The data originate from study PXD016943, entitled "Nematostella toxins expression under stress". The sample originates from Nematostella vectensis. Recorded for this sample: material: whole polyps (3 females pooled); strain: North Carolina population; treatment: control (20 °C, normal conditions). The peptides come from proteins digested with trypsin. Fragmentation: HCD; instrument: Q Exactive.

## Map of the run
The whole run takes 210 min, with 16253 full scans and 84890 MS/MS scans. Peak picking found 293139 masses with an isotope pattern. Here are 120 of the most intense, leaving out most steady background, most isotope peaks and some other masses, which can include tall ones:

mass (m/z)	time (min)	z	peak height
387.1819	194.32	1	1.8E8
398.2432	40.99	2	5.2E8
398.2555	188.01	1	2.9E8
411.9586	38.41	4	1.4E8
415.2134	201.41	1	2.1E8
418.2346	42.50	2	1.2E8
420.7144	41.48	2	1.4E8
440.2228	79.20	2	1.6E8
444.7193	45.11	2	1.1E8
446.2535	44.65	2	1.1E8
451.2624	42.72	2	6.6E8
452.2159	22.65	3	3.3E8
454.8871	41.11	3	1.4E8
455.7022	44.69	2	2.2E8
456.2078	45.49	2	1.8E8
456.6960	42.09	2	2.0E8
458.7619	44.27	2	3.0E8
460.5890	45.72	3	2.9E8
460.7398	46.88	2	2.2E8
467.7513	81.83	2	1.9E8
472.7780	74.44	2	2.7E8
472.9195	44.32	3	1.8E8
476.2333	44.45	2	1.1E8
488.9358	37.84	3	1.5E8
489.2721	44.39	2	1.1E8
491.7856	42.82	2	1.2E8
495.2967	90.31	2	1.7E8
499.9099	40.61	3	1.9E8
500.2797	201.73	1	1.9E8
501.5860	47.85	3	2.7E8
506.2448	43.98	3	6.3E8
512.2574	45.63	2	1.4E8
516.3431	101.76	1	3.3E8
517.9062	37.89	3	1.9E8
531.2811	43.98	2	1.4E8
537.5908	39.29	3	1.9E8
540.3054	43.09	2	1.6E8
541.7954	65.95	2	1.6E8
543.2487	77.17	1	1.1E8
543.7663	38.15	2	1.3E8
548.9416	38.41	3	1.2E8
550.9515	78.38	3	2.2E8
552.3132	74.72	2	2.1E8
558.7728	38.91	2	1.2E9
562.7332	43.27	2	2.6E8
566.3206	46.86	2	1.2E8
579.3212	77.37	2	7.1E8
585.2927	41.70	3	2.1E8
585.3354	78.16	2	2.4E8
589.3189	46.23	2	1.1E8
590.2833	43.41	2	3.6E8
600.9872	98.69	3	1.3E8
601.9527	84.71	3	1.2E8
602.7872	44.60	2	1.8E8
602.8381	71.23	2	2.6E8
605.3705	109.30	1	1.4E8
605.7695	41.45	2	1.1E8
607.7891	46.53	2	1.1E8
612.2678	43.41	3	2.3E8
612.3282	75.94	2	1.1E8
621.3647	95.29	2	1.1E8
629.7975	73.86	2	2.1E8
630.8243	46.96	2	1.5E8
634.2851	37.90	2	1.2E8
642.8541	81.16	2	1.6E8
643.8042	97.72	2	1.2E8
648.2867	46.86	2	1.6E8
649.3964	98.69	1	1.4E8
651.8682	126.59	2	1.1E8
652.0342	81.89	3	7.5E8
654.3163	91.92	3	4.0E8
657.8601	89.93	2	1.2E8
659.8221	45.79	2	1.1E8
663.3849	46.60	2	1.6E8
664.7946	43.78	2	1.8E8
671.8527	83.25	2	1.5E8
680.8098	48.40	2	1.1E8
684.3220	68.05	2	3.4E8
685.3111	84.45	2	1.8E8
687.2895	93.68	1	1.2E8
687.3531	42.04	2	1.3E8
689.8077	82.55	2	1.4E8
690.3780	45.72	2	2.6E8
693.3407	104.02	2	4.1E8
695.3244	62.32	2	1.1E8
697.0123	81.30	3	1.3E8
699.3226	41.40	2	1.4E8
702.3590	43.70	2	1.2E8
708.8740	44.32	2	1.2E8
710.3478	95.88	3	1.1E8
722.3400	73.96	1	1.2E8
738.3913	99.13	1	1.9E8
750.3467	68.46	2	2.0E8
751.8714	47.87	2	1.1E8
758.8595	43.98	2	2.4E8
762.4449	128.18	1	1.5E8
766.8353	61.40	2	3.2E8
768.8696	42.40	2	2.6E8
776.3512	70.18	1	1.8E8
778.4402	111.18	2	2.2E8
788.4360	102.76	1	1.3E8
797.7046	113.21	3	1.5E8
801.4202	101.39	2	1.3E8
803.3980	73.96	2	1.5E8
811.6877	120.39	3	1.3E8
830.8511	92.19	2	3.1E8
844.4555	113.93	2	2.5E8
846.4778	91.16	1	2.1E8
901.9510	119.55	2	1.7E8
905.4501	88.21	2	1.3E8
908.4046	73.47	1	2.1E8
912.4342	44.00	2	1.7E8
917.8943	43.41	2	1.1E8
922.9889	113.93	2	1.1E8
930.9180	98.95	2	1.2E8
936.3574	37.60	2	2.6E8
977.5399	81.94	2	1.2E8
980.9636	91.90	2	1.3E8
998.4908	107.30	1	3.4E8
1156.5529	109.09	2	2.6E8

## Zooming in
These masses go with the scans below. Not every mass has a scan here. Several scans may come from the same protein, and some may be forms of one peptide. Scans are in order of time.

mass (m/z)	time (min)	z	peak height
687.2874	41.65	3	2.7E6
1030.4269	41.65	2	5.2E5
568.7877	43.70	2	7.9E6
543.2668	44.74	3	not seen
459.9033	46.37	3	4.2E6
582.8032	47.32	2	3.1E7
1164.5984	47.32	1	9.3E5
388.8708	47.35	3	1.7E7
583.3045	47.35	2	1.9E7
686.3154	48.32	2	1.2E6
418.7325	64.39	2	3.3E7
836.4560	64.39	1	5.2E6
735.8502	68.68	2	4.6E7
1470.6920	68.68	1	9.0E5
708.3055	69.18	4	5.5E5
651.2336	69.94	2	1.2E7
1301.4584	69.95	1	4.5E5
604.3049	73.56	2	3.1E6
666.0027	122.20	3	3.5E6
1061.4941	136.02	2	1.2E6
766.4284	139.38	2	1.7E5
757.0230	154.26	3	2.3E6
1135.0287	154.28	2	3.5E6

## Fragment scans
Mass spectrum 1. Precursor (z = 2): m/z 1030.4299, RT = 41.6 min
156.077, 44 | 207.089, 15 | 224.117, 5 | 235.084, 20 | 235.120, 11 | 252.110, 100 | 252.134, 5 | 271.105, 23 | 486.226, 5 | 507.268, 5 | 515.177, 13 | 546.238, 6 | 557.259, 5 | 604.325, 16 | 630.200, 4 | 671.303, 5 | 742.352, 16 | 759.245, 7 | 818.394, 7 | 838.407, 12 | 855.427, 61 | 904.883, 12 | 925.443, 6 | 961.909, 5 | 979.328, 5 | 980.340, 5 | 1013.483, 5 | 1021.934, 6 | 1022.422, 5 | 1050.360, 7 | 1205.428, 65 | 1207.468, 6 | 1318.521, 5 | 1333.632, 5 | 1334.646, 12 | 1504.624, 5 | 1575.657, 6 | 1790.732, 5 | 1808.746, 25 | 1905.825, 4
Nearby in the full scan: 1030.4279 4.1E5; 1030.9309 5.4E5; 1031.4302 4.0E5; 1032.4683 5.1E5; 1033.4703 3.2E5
Ions assigned:
156.077 y1
271.105 y2
515.177 y4
630.200 y5
759.245 y6
979.328 y8
1205.428 y10
1318.521 y11
1808.746 y16
904.883 y16 2+
961.909 y17 2+
252.110 b2
486.226 b4
557.259 b5
671.303 b6
742.352 b7
855.427 b8
1790.732 y16-H2O
235.084 b2-NH3
838.407 b8-NH3
224.117 a2
1021.934 precursor-NH3 2+
235.120 PH internal
604.325 PHANAL internal
980.340 y8 iso1
Peptide candidates:
- HNPHANALPEGYEDEDDH (0.99)
From: Cytochrome c oxidase polypeptide VIa (NEMVEDRAFT_v1g236477, A7RMA3)

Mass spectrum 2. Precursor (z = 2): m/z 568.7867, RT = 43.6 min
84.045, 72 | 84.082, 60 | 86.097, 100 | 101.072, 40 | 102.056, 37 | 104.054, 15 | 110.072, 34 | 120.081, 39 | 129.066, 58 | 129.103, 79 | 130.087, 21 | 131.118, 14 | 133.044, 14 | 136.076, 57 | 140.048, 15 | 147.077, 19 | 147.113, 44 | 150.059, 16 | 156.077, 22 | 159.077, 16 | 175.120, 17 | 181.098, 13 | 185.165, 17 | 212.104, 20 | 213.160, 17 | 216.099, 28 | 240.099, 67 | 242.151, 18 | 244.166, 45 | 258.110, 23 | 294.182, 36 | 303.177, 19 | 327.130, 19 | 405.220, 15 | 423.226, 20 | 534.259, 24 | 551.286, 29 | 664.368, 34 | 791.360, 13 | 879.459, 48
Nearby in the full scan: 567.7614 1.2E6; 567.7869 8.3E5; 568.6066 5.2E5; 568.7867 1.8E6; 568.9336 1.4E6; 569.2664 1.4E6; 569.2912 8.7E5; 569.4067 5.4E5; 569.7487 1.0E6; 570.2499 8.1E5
Ions assigned:
147.113 y1
294.182 y2
423.226 y3
551.286 y4
664.368 y5
879.459 y7
258.110 b2
129.103 y1-H2O
130.087 y1-NH3
534.259 y4-NH3
240.099 b2-H2O
327.130 b3-H2O
102.056 a1
216.099 QS internal
242.151 QI internal
84.045 immonium E-H2O
84.082 immonium K-NH3
86.097 immonium L/I
101.072 immonium Q
120.081 immonium F
Peptide candidates:
- EQSQIQEFK (0.99)
From: EF-hand domain-containing protein (NEMVEDRAFT_v1g184228, A7S0P5)

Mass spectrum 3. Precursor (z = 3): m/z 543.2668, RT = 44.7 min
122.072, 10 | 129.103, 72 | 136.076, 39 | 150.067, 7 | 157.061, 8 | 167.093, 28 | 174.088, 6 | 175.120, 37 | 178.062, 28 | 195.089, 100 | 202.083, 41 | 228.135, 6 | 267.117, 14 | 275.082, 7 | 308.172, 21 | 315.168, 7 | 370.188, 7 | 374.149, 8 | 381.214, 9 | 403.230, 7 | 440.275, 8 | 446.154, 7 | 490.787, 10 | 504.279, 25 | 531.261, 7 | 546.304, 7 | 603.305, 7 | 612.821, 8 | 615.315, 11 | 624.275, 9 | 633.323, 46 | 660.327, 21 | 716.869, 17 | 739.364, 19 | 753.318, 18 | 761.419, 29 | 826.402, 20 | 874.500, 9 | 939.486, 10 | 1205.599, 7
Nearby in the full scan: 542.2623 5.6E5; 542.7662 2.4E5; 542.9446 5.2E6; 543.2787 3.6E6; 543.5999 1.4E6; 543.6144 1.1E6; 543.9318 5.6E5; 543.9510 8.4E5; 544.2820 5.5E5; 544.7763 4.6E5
Ions assigned:
175.120 y1
739.364 y6
370.188 y6 2+
826.402 y7
939.486 y8
202.083 b2
315.168 b3
174.088 a2
Peptide candidates:
- SNIC[+57.0215]GGVISPAHC[+57.0215]VR as its M+1 isotope (0.80)
From: Protein Class8-like (P0DQR8), if the peptide is right

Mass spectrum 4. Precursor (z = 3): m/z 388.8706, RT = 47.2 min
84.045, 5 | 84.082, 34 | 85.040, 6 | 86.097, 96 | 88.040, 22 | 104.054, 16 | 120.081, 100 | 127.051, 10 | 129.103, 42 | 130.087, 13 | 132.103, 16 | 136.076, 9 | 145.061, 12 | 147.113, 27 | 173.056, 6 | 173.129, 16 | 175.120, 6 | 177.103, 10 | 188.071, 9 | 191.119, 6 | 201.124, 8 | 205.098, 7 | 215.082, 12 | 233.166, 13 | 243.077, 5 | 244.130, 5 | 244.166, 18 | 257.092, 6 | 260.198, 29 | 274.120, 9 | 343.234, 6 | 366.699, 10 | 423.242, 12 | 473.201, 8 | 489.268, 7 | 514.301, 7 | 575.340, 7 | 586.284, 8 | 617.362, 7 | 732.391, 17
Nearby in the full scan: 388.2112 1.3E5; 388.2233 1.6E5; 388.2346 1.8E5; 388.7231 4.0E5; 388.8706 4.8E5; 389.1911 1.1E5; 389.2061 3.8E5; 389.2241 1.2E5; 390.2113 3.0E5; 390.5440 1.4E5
Ions assigned:
147.113 y1
260.198 y2
489.268 y4
617.362 y5
732.391 y6
366.699 y6 2+
423.242 y7 2+
173.056 b2
129.103 y1-H2O
130.087 y1-NH3
88.040 a1
145.061 a2
177.103 GF-CO internal
205.098 GF internal
244.130 DK internal
473.201 DKND internal
84.082 immonium K-NH3
86.097 immonium L/I
120.081 immonium F
Peptide candidates:
- DGFIDKNDLK (0.99)
From: EF-hand domain-containing protein (NEMVEDRAFT_v1g184228, A7S0P5)

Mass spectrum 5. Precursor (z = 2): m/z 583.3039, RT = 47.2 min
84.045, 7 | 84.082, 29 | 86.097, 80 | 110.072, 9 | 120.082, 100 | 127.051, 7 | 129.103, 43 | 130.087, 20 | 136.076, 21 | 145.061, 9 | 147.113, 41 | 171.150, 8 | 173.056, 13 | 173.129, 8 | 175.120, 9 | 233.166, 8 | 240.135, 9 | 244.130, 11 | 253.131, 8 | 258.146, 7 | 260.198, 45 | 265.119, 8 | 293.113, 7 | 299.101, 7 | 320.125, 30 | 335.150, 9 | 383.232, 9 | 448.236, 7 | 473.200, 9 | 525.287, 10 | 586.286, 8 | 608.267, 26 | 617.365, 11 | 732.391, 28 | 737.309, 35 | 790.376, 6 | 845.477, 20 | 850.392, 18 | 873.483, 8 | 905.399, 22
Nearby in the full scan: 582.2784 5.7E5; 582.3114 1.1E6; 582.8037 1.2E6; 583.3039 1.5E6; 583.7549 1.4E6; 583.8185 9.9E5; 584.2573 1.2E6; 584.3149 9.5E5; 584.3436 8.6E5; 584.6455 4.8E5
Ions assigned:
147.113 y1
260.198 y2
617.365 y5
732.391 y6
845.477 y7
525.287 y9 2+
173.056 b2
320.125 b3
790.376 b7
905.399 b8
129.103 y1-H2O
130.087 y1-NH3
145.061 a2
244.130 DK internal
473.200 DKND internal
84.082 immonium K-NH3
86.097 immonium L/I
120.082 immonium F
Peptide candidates:
- DGFIDKNDLK as its M+1 isotope (0.99)
From: EF-hand domain-containing protein (NEMVEDRAFT_v1g184228, A7S0P5)

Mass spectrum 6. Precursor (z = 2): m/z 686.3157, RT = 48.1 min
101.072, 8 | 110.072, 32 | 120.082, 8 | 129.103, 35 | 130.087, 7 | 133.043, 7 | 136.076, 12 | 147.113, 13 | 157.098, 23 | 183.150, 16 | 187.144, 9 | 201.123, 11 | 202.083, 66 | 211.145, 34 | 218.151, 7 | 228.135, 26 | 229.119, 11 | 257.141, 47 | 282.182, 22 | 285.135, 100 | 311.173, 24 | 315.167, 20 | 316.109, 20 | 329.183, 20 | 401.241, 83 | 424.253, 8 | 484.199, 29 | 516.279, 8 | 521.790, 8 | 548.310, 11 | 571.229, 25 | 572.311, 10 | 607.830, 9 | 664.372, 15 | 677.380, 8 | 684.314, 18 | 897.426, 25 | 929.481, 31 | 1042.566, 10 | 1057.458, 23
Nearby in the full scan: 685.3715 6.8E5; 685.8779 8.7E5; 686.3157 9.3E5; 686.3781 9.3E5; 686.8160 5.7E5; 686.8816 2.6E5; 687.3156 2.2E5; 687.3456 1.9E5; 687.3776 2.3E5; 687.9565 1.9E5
Ions assigned:
316.109 y2
484.199 y4
571.229 y5
684.314 y6
897.426 y9
1057.458 y10
202.083 b2
315.167 b3
110.072 immonium H
133.043 immonium C(cam)
Peptide candidates:
- SNIC[+57.0215]GGVISPAHC[+57.0215] (0.99)
From: Protein Class8-like (P0DQR8)

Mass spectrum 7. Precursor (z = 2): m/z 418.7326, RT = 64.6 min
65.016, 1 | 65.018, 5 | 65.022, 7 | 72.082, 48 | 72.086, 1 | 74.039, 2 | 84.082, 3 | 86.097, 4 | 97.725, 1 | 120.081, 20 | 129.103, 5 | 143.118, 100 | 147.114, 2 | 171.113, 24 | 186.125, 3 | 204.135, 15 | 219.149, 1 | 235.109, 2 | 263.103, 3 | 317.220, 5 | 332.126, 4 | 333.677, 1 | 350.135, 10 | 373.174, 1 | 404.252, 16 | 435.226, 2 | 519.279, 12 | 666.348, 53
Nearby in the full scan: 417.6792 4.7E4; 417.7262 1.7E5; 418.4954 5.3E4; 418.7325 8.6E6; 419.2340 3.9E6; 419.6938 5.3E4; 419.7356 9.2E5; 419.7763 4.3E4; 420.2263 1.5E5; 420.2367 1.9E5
Ions assigned:
147.114 y1
204.135 y2
317.220 y3
404.252 y4
519.279 y5
666.348 y6
333.677 y6 2+
171.113 b2
129.103 y1-H2O
186.125 y2-H2O
143.118 a2
235.109 FD-CO internal
263.103 FD internal
332.126 FDS-H2O internal
350.135 FDS internal
373.174 DSLG internal
72.082 immonium V
84.082 immonium K-NH3
86.097 immonium L/I
120.081 immonium F
Peptide candidates:
- AVFDSLGK (0.99)
From: EF-hand domain-containing protein (NEMVEDRAFT_v1g184228, A7S0P5)

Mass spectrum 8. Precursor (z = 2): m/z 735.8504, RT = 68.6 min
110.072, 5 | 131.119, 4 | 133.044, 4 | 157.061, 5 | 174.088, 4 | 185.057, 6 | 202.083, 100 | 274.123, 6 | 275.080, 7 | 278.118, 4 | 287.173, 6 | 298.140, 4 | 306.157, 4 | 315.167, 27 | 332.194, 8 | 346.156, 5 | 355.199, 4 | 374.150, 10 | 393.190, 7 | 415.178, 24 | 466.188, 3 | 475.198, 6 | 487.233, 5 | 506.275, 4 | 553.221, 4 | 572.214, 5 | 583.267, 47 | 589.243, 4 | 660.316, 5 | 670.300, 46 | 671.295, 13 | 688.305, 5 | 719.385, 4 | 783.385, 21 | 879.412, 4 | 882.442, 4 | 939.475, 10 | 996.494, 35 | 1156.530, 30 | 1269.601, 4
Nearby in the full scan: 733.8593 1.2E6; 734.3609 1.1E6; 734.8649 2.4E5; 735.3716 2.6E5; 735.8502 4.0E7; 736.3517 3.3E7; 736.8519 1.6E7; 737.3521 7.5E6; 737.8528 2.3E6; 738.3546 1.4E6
Compared with scan 6, the neutral mass is about 99.07 Da heavier. Shared peaks include scan 6's b2 and b3. Moved by the same mass: scan 6's y2 to 415.178 (y3 here), y4 to 583.267 (y5 here), y5 to 670.300 (y6 here), y6 to 783.385 (y7 here), y9 to 996.494 (y10 here).
Ions assigned:
278.118 y2
415.178 y3
583.267 y5
670.300 y6
783.385 y7
939.475 y9
996.494 y10
1156.530 y11
1269.601 y12
202.083 b2
315.167 b3
475.198 b4
589.243 b6
688.305 b7
185.057 b2-NH3
298.140 b3-NH3
572.214 b6-NH3
174.088 a2
287.173 a3
660.316 a7
274.123 IC[+57.0215] internal
275.080 C[+57.0215]GG internal
306.157 PAH internal
374.150 C[+57.0215]GGV internal
393.190 SPAH internal
466.188 PAHC[+57.0215] internal
110.072 immonium H
133.044 immonium C(cam)
Peptide candidates:
- SNIC[+57.0215]GGVISPAHC[+57.0215]V (0.99)
From: Protein Class8-like (P0DQR8)

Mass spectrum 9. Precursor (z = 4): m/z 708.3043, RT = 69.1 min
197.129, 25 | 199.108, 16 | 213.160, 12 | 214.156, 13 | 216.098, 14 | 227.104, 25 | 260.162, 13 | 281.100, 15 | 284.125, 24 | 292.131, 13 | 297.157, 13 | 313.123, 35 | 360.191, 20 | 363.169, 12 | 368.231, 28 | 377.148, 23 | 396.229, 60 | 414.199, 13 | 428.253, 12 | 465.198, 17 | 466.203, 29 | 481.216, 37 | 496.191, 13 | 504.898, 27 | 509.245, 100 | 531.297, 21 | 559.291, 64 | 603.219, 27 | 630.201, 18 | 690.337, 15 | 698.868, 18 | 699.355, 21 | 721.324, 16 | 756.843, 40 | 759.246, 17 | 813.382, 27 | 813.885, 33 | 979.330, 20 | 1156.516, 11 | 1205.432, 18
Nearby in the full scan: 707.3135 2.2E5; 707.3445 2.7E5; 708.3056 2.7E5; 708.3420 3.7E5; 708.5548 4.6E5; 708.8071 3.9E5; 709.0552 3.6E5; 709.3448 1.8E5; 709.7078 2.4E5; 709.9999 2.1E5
Against scan 1, this peptide measures about 770.34 Da heavier. The peaks in common include scan 1's y5, y6, y8 and y10.
Ions assigned:
630.201 y5
759.246 y6
979.330 y8
1205.432 y10
603.219 y10 2+
721.324 b13 2+
481.216 b13 3+
756.843 b14 2+
504.898 b14 3+
813.382 b15 2+
284.125 PEG internal
396.229 NALP internal
813.885 b15 2+ iso1
Peptide candidates:
- DGNHSLFHNPHANALPEGYEDEDDH (0.90)
From: Cytochrome c oxidase polypeptide VIa (NEMVEDRAFT_v1g236477, A7RMA3)

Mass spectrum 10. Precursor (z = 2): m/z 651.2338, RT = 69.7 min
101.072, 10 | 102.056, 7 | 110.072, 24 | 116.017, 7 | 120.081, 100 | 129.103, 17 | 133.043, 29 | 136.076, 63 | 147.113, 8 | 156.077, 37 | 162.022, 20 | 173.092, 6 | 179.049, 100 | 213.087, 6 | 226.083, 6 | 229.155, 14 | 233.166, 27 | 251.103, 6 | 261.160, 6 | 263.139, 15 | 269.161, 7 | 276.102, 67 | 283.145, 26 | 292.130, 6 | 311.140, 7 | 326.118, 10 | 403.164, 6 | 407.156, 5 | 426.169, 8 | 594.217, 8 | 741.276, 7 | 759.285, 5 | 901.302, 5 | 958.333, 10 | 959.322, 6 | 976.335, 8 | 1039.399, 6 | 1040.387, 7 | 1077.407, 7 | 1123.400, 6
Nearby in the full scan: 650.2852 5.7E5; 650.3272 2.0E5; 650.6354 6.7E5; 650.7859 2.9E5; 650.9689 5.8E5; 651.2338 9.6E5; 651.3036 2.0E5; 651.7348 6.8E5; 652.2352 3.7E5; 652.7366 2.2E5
Ions assigned:
179.049 y1
326.118 y2
759.285 b6
976.335 b8
1123.400 b9
226.083 b2-H2O
594.217 b5-H2O
741.276 b6-H2O
901.302 b7-H2O
958.333 b8-H2O
959.322 b8-NH3
102.056 a1
110.072 immonium H
120.081 immonium F
133.043 immonium C(cam)
Peptide candidates:
- ENC[+57.0215]AHFC[+57.0215]GFC[+57.0215] (0.90)
From: Protein Class8-like (P0DQR8)

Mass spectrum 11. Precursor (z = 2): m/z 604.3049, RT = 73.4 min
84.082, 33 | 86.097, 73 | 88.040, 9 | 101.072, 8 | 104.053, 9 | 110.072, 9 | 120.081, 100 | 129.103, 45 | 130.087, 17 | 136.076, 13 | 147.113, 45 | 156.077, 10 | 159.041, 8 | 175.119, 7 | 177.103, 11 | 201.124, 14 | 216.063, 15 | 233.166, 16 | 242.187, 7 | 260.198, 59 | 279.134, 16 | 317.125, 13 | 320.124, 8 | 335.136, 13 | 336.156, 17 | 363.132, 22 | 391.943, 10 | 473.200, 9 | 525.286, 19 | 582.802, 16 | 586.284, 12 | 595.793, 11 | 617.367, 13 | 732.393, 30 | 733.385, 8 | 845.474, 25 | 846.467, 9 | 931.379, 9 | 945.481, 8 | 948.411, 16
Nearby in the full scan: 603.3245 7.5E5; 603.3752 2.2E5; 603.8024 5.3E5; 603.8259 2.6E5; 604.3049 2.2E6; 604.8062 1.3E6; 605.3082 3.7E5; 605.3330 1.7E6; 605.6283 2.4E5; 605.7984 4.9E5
Relative to scan 4, the neutral mass is about 43.01 Da heavier. Recurring here: that scan's y1, y2, y5 and y6. Shifted by that mass: that scan's b2 to 216.063.
Ions assigned:
147.113 y1
260.198 y2
617.367 y5
732.393 y6
845.474 y7
525.286 y9 2+
159.041 b1
216.063 b2
363.132 b3
948.411 b8
129.103 y1-H2O
130.087 y1-NH3
242.187 y2-H2O
931.379 b8-NH3
335.136 a3
595.793 precursor-NH3 2+
473.200 DKND internal
84.082 immonium K-NH3
86.097 immonium L/I
88.040 immonium D
120.081 immonium F
Peptide candidates:
- [+43.0058]-DGFIDKNDLK (0.90)
From: EF-hand domain-containing protein (NEMVEDRAFT_v1g184228, A7S0P5)

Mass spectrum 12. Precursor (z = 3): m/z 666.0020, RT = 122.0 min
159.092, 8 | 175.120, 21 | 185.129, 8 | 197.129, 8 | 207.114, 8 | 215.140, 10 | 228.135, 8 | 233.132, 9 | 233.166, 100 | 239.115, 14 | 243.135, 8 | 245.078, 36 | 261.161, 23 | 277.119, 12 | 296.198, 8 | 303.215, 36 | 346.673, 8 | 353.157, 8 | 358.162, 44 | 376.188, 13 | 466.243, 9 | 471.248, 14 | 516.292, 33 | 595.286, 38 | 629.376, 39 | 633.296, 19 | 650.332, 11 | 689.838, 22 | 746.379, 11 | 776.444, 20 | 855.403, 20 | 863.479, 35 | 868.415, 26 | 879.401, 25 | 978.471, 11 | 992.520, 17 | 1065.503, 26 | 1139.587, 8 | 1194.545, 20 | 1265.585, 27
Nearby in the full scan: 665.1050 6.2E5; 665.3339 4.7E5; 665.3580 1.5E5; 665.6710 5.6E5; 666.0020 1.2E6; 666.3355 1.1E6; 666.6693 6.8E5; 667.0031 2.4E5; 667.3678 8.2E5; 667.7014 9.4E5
Ions assigned:
175.120 y1
303.215 y2
650.332 y5
879.401 y7
978.471 y8
1065.503 y9
1194.545 y10
1265.585 y11
633.296 y11 2+
689.838 y12 2+
746.379 y13 2+
868.415 y15 2+
261.161 b2
376.188 b3
233.166 a2
185.129 LA internal
215.140 EL-CO internal
243.135 EL internal
245.078 DE internal
358.162 LDE internal
471.248 LDEL internal
Peptide candidates:
- FLDELLAESVNDMTDKR (0.99)
From: Protein Class8-like (P0DQR8)

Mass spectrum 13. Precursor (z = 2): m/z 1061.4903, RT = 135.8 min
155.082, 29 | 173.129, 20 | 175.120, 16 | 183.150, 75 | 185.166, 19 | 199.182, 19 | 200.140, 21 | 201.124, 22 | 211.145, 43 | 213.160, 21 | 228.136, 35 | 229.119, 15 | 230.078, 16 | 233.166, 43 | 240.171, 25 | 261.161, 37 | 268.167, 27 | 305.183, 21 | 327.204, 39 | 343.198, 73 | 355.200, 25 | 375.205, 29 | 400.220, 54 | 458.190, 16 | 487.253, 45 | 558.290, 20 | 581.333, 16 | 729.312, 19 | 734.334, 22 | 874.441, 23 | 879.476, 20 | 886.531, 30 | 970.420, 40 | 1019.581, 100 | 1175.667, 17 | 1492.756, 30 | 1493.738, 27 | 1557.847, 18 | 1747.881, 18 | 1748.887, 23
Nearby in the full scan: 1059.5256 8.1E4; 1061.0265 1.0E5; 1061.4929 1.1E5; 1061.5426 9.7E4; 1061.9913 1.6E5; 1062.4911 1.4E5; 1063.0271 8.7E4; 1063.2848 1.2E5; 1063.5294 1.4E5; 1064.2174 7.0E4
Ions assigned:
343.198 y3
400.220 y4
487.253 y5
558.290 y6
213.160 b2
327.204 b3
734.334 b6
228.136 y2-H2O
229.119 y2-NH3
185.166 a2
268.167 GPI internal
355.200 SGPI internal
458.190 VNDE internal
Peptide candidates:
- LVNDEYVEDMLNEASGPIN (0.90)
From: EF-hand domain-containing protein (NEMVEDRAFT_v1g184228, A7S0P5)

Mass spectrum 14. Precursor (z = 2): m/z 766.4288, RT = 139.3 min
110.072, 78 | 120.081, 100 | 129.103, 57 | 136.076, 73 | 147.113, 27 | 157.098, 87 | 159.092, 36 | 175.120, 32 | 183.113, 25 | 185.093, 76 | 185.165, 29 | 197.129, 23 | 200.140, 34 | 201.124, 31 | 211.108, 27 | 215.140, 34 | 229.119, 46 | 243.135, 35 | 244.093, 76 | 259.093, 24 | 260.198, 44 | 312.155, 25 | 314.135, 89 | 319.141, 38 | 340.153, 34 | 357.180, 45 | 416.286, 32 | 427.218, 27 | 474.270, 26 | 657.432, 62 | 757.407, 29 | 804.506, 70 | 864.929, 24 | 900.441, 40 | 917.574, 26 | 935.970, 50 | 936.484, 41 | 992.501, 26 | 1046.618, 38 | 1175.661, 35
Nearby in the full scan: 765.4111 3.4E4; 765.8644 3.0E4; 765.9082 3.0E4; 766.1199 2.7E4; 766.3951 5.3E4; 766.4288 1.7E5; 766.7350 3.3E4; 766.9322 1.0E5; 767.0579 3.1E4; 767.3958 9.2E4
Ions assigned:
147.113 y1
260.198 y2
416.286 y4
657.432 y7
804.506 y8
917.574 y9
1046.618 y10
1175.661 y11
244.093 b2
357.180 b3
129.103 y1-H2O
340.153 b3-NH3
757.407 precursor-H2O 2+
120.081 immonium F
Peptide candidates:
- QDIEELFGAIGVLK (0.99)
From: RRM domain-containing protein (NEMVEDRAFT_v1g243314, A7S745)

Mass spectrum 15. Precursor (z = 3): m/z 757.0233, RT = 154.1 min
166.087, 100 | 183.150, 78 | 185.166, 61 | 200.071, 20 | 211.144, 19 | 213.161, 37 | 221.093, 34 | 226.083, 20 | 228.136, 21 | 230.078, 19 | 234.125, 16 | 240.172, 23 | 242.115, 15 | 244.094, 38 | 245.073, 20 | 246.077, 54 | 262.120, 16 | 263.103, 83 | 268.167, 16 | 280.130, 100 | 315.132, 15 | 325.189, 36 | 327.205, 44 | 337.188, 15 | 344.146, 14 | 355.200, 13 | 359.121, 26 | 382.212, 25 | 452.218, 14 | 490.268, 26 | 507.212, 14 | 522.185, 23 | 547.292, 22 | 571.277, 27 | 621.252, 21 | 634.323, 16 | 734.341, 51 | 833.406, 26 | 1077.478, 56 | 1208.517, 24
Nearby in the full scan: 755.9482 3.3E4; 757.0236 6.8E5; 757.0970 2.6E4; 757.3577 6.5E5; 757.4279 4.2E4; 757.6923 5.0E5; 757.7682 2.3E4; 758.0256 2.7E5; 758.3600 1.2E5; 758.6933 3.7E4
Relative to scan 13, this peptide measures about 147.08 Da heavier. Recurring here: that scan's b2, b3 and b6. Moved by the same mass: scan 13's y3 to 490.268 (y4 here), y4 to 547.292 (y5 here), y5 to 634.323 (y6 here).
Ions assigned:
166.087 y1
280.130 y2
490.268 y4
547.292 y5
634.323 y6
213.161 b2
327.205 b3
571.277 b5
734.341 b6
833.406 b7
1077.478 b9
1208.517 b10
262.120 y2-H2O
263.103 y2-NH3
185.166 a2
183.150 PI-CO internal
211.144 PI internal
226.083 NE-H2O internal
228.136 LN internal
230.078 ND internal
242.115 SGP internal
244.094 NE internal
268.167 GPI internal
315.132 NEA internal
325.189 PIN internal
344.146 VED internal
355.200 SGPI internal
359.121 NDE internal
382.212 GPIN internal
507.212 DEYV internal
522.185 NDEY internal
Peptide candidates:
- LVNDEYVEDMLNEASGPINF (0.99)
From: EF-hand domain-containing protein (NEMVEDRAFT_v1g184228, A7S0P5)

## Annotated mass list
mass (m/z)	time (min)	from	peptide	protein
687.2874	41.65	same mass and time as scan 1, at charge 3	HNPHANALPEGYEDEDDH	Cytochrome c oxidase polypeptide VIa (A7RMA3)
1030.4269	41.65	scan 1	HNPHANALPEGYEDEDDH	Cytochrome c oxidase polypeptide VIa (A7RMA3)
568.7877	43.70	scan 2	EQSQIQEFK	EF-hand domain-containing protein (A7S0P5)
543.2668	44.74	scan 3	SNIC[+57.0215]GGVISPAHC[+57.0215]VR as its M+1 isotope (uncertain)	Protein Class8-like (P0DQR8), if the peptide is right
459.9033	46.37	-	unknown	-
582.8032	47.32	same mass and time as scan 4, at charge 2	DGFIDKNDLK	EF-hand domain-containing protein (A7S0P5)
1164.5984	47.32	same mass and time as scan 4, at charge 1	DGFIDKNDLK	EF-hand domain-containing protein (A7S0P5)
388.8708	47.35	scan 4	DGFIDKNDLK	EF-hand domain-containing protein (A7S0P5)
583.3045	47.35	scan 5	DGFIDKNDLK as its M+1 isotope	EF-hand domain-containing protein (A7S0P5)
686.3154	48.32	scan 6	SNIC[+57.0215]GGVISPAHC[+57.0215]	Protein Class8-like (P0DQR8)
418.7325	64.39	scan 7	AVFDSLGK	EF-hand domain-containing protein (A7S0P5)
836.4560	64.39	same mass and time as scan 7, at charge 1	AVFDSLGK	EF-hand domain-containing protein (A7S0P5)
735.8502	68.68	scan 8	SNIC[+57.0215]GGVISPAHC[+57.0215]V	Protein Class8-like (P0DQR8)
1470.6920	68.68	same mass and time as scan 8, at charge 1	SNIC[+57.0215]GGVISPAHC[+57.0215]V	Protein Class8-like (P0DQR8)
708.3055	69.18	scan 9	DGNHSLFHNPHANALPEGYEDEDDH	Cytochrome c oxidase polypeptide VIa (A7RMA3)
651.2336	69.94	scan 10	ENC[+57.0215]AHFC[+57.0215]GFC[+57.0215]	Protein Class8-like (P0DQR8)
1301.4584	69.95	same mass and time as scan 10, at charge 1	ENC[+57.0215]AHFC[+57.0215]GFC[+57.0215]	Protein Class8-like (P0DQR8)
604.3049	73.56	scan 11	[+43.0058]-DGFIDKNDLK	EF-hand domain-containing protein (A7S0P5)
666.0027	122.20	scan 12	FLDELLAESVNDMTDKR	Protein Class8-like (P0DQR8)
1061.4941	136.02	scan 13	LVNDEYVEDMLNEASGPIN	EF-hand domain-containing protein (A7S0P5)
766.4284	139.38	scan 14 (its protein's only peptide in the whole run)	QDIEELFGAIGVLK	RRM domain-containing protein (A7S745) (rests on one peptide)
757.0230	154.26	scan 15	LVNDEYVEDMLNEASGPINF	EF-hand domain-containing protein (A7S0P5)
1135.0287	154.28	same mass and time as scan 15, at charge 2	LVNDEYVEDMLNEASGPINF	EF-hand domain-containing protein (A7S0P5)

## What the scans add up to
- Scans 1 and 9: 2 peptides of Cytochrome c oxidase polypeptide VIa (NEMVEDRAFT_v1g236477, A7RMA3). These scans cover residues 93-117 of its 117 residues.
- Scans 2, 4, 5, 7, 11, 13 and 15: 5 peptides of EF-hand domain-containing protein (NEMVEDRAFT_v1g184228, A7S0P5). These scans cover residues 3-11 and 22-59 of its 146 residues.
- Scans 6, 8, 10 and 12: 4 peptides of Protein Class8-like (P0DQR8). These scans cover residues 20-36, 44-57 and 69-78 of its 78 residues. Scan 3 may belong here too.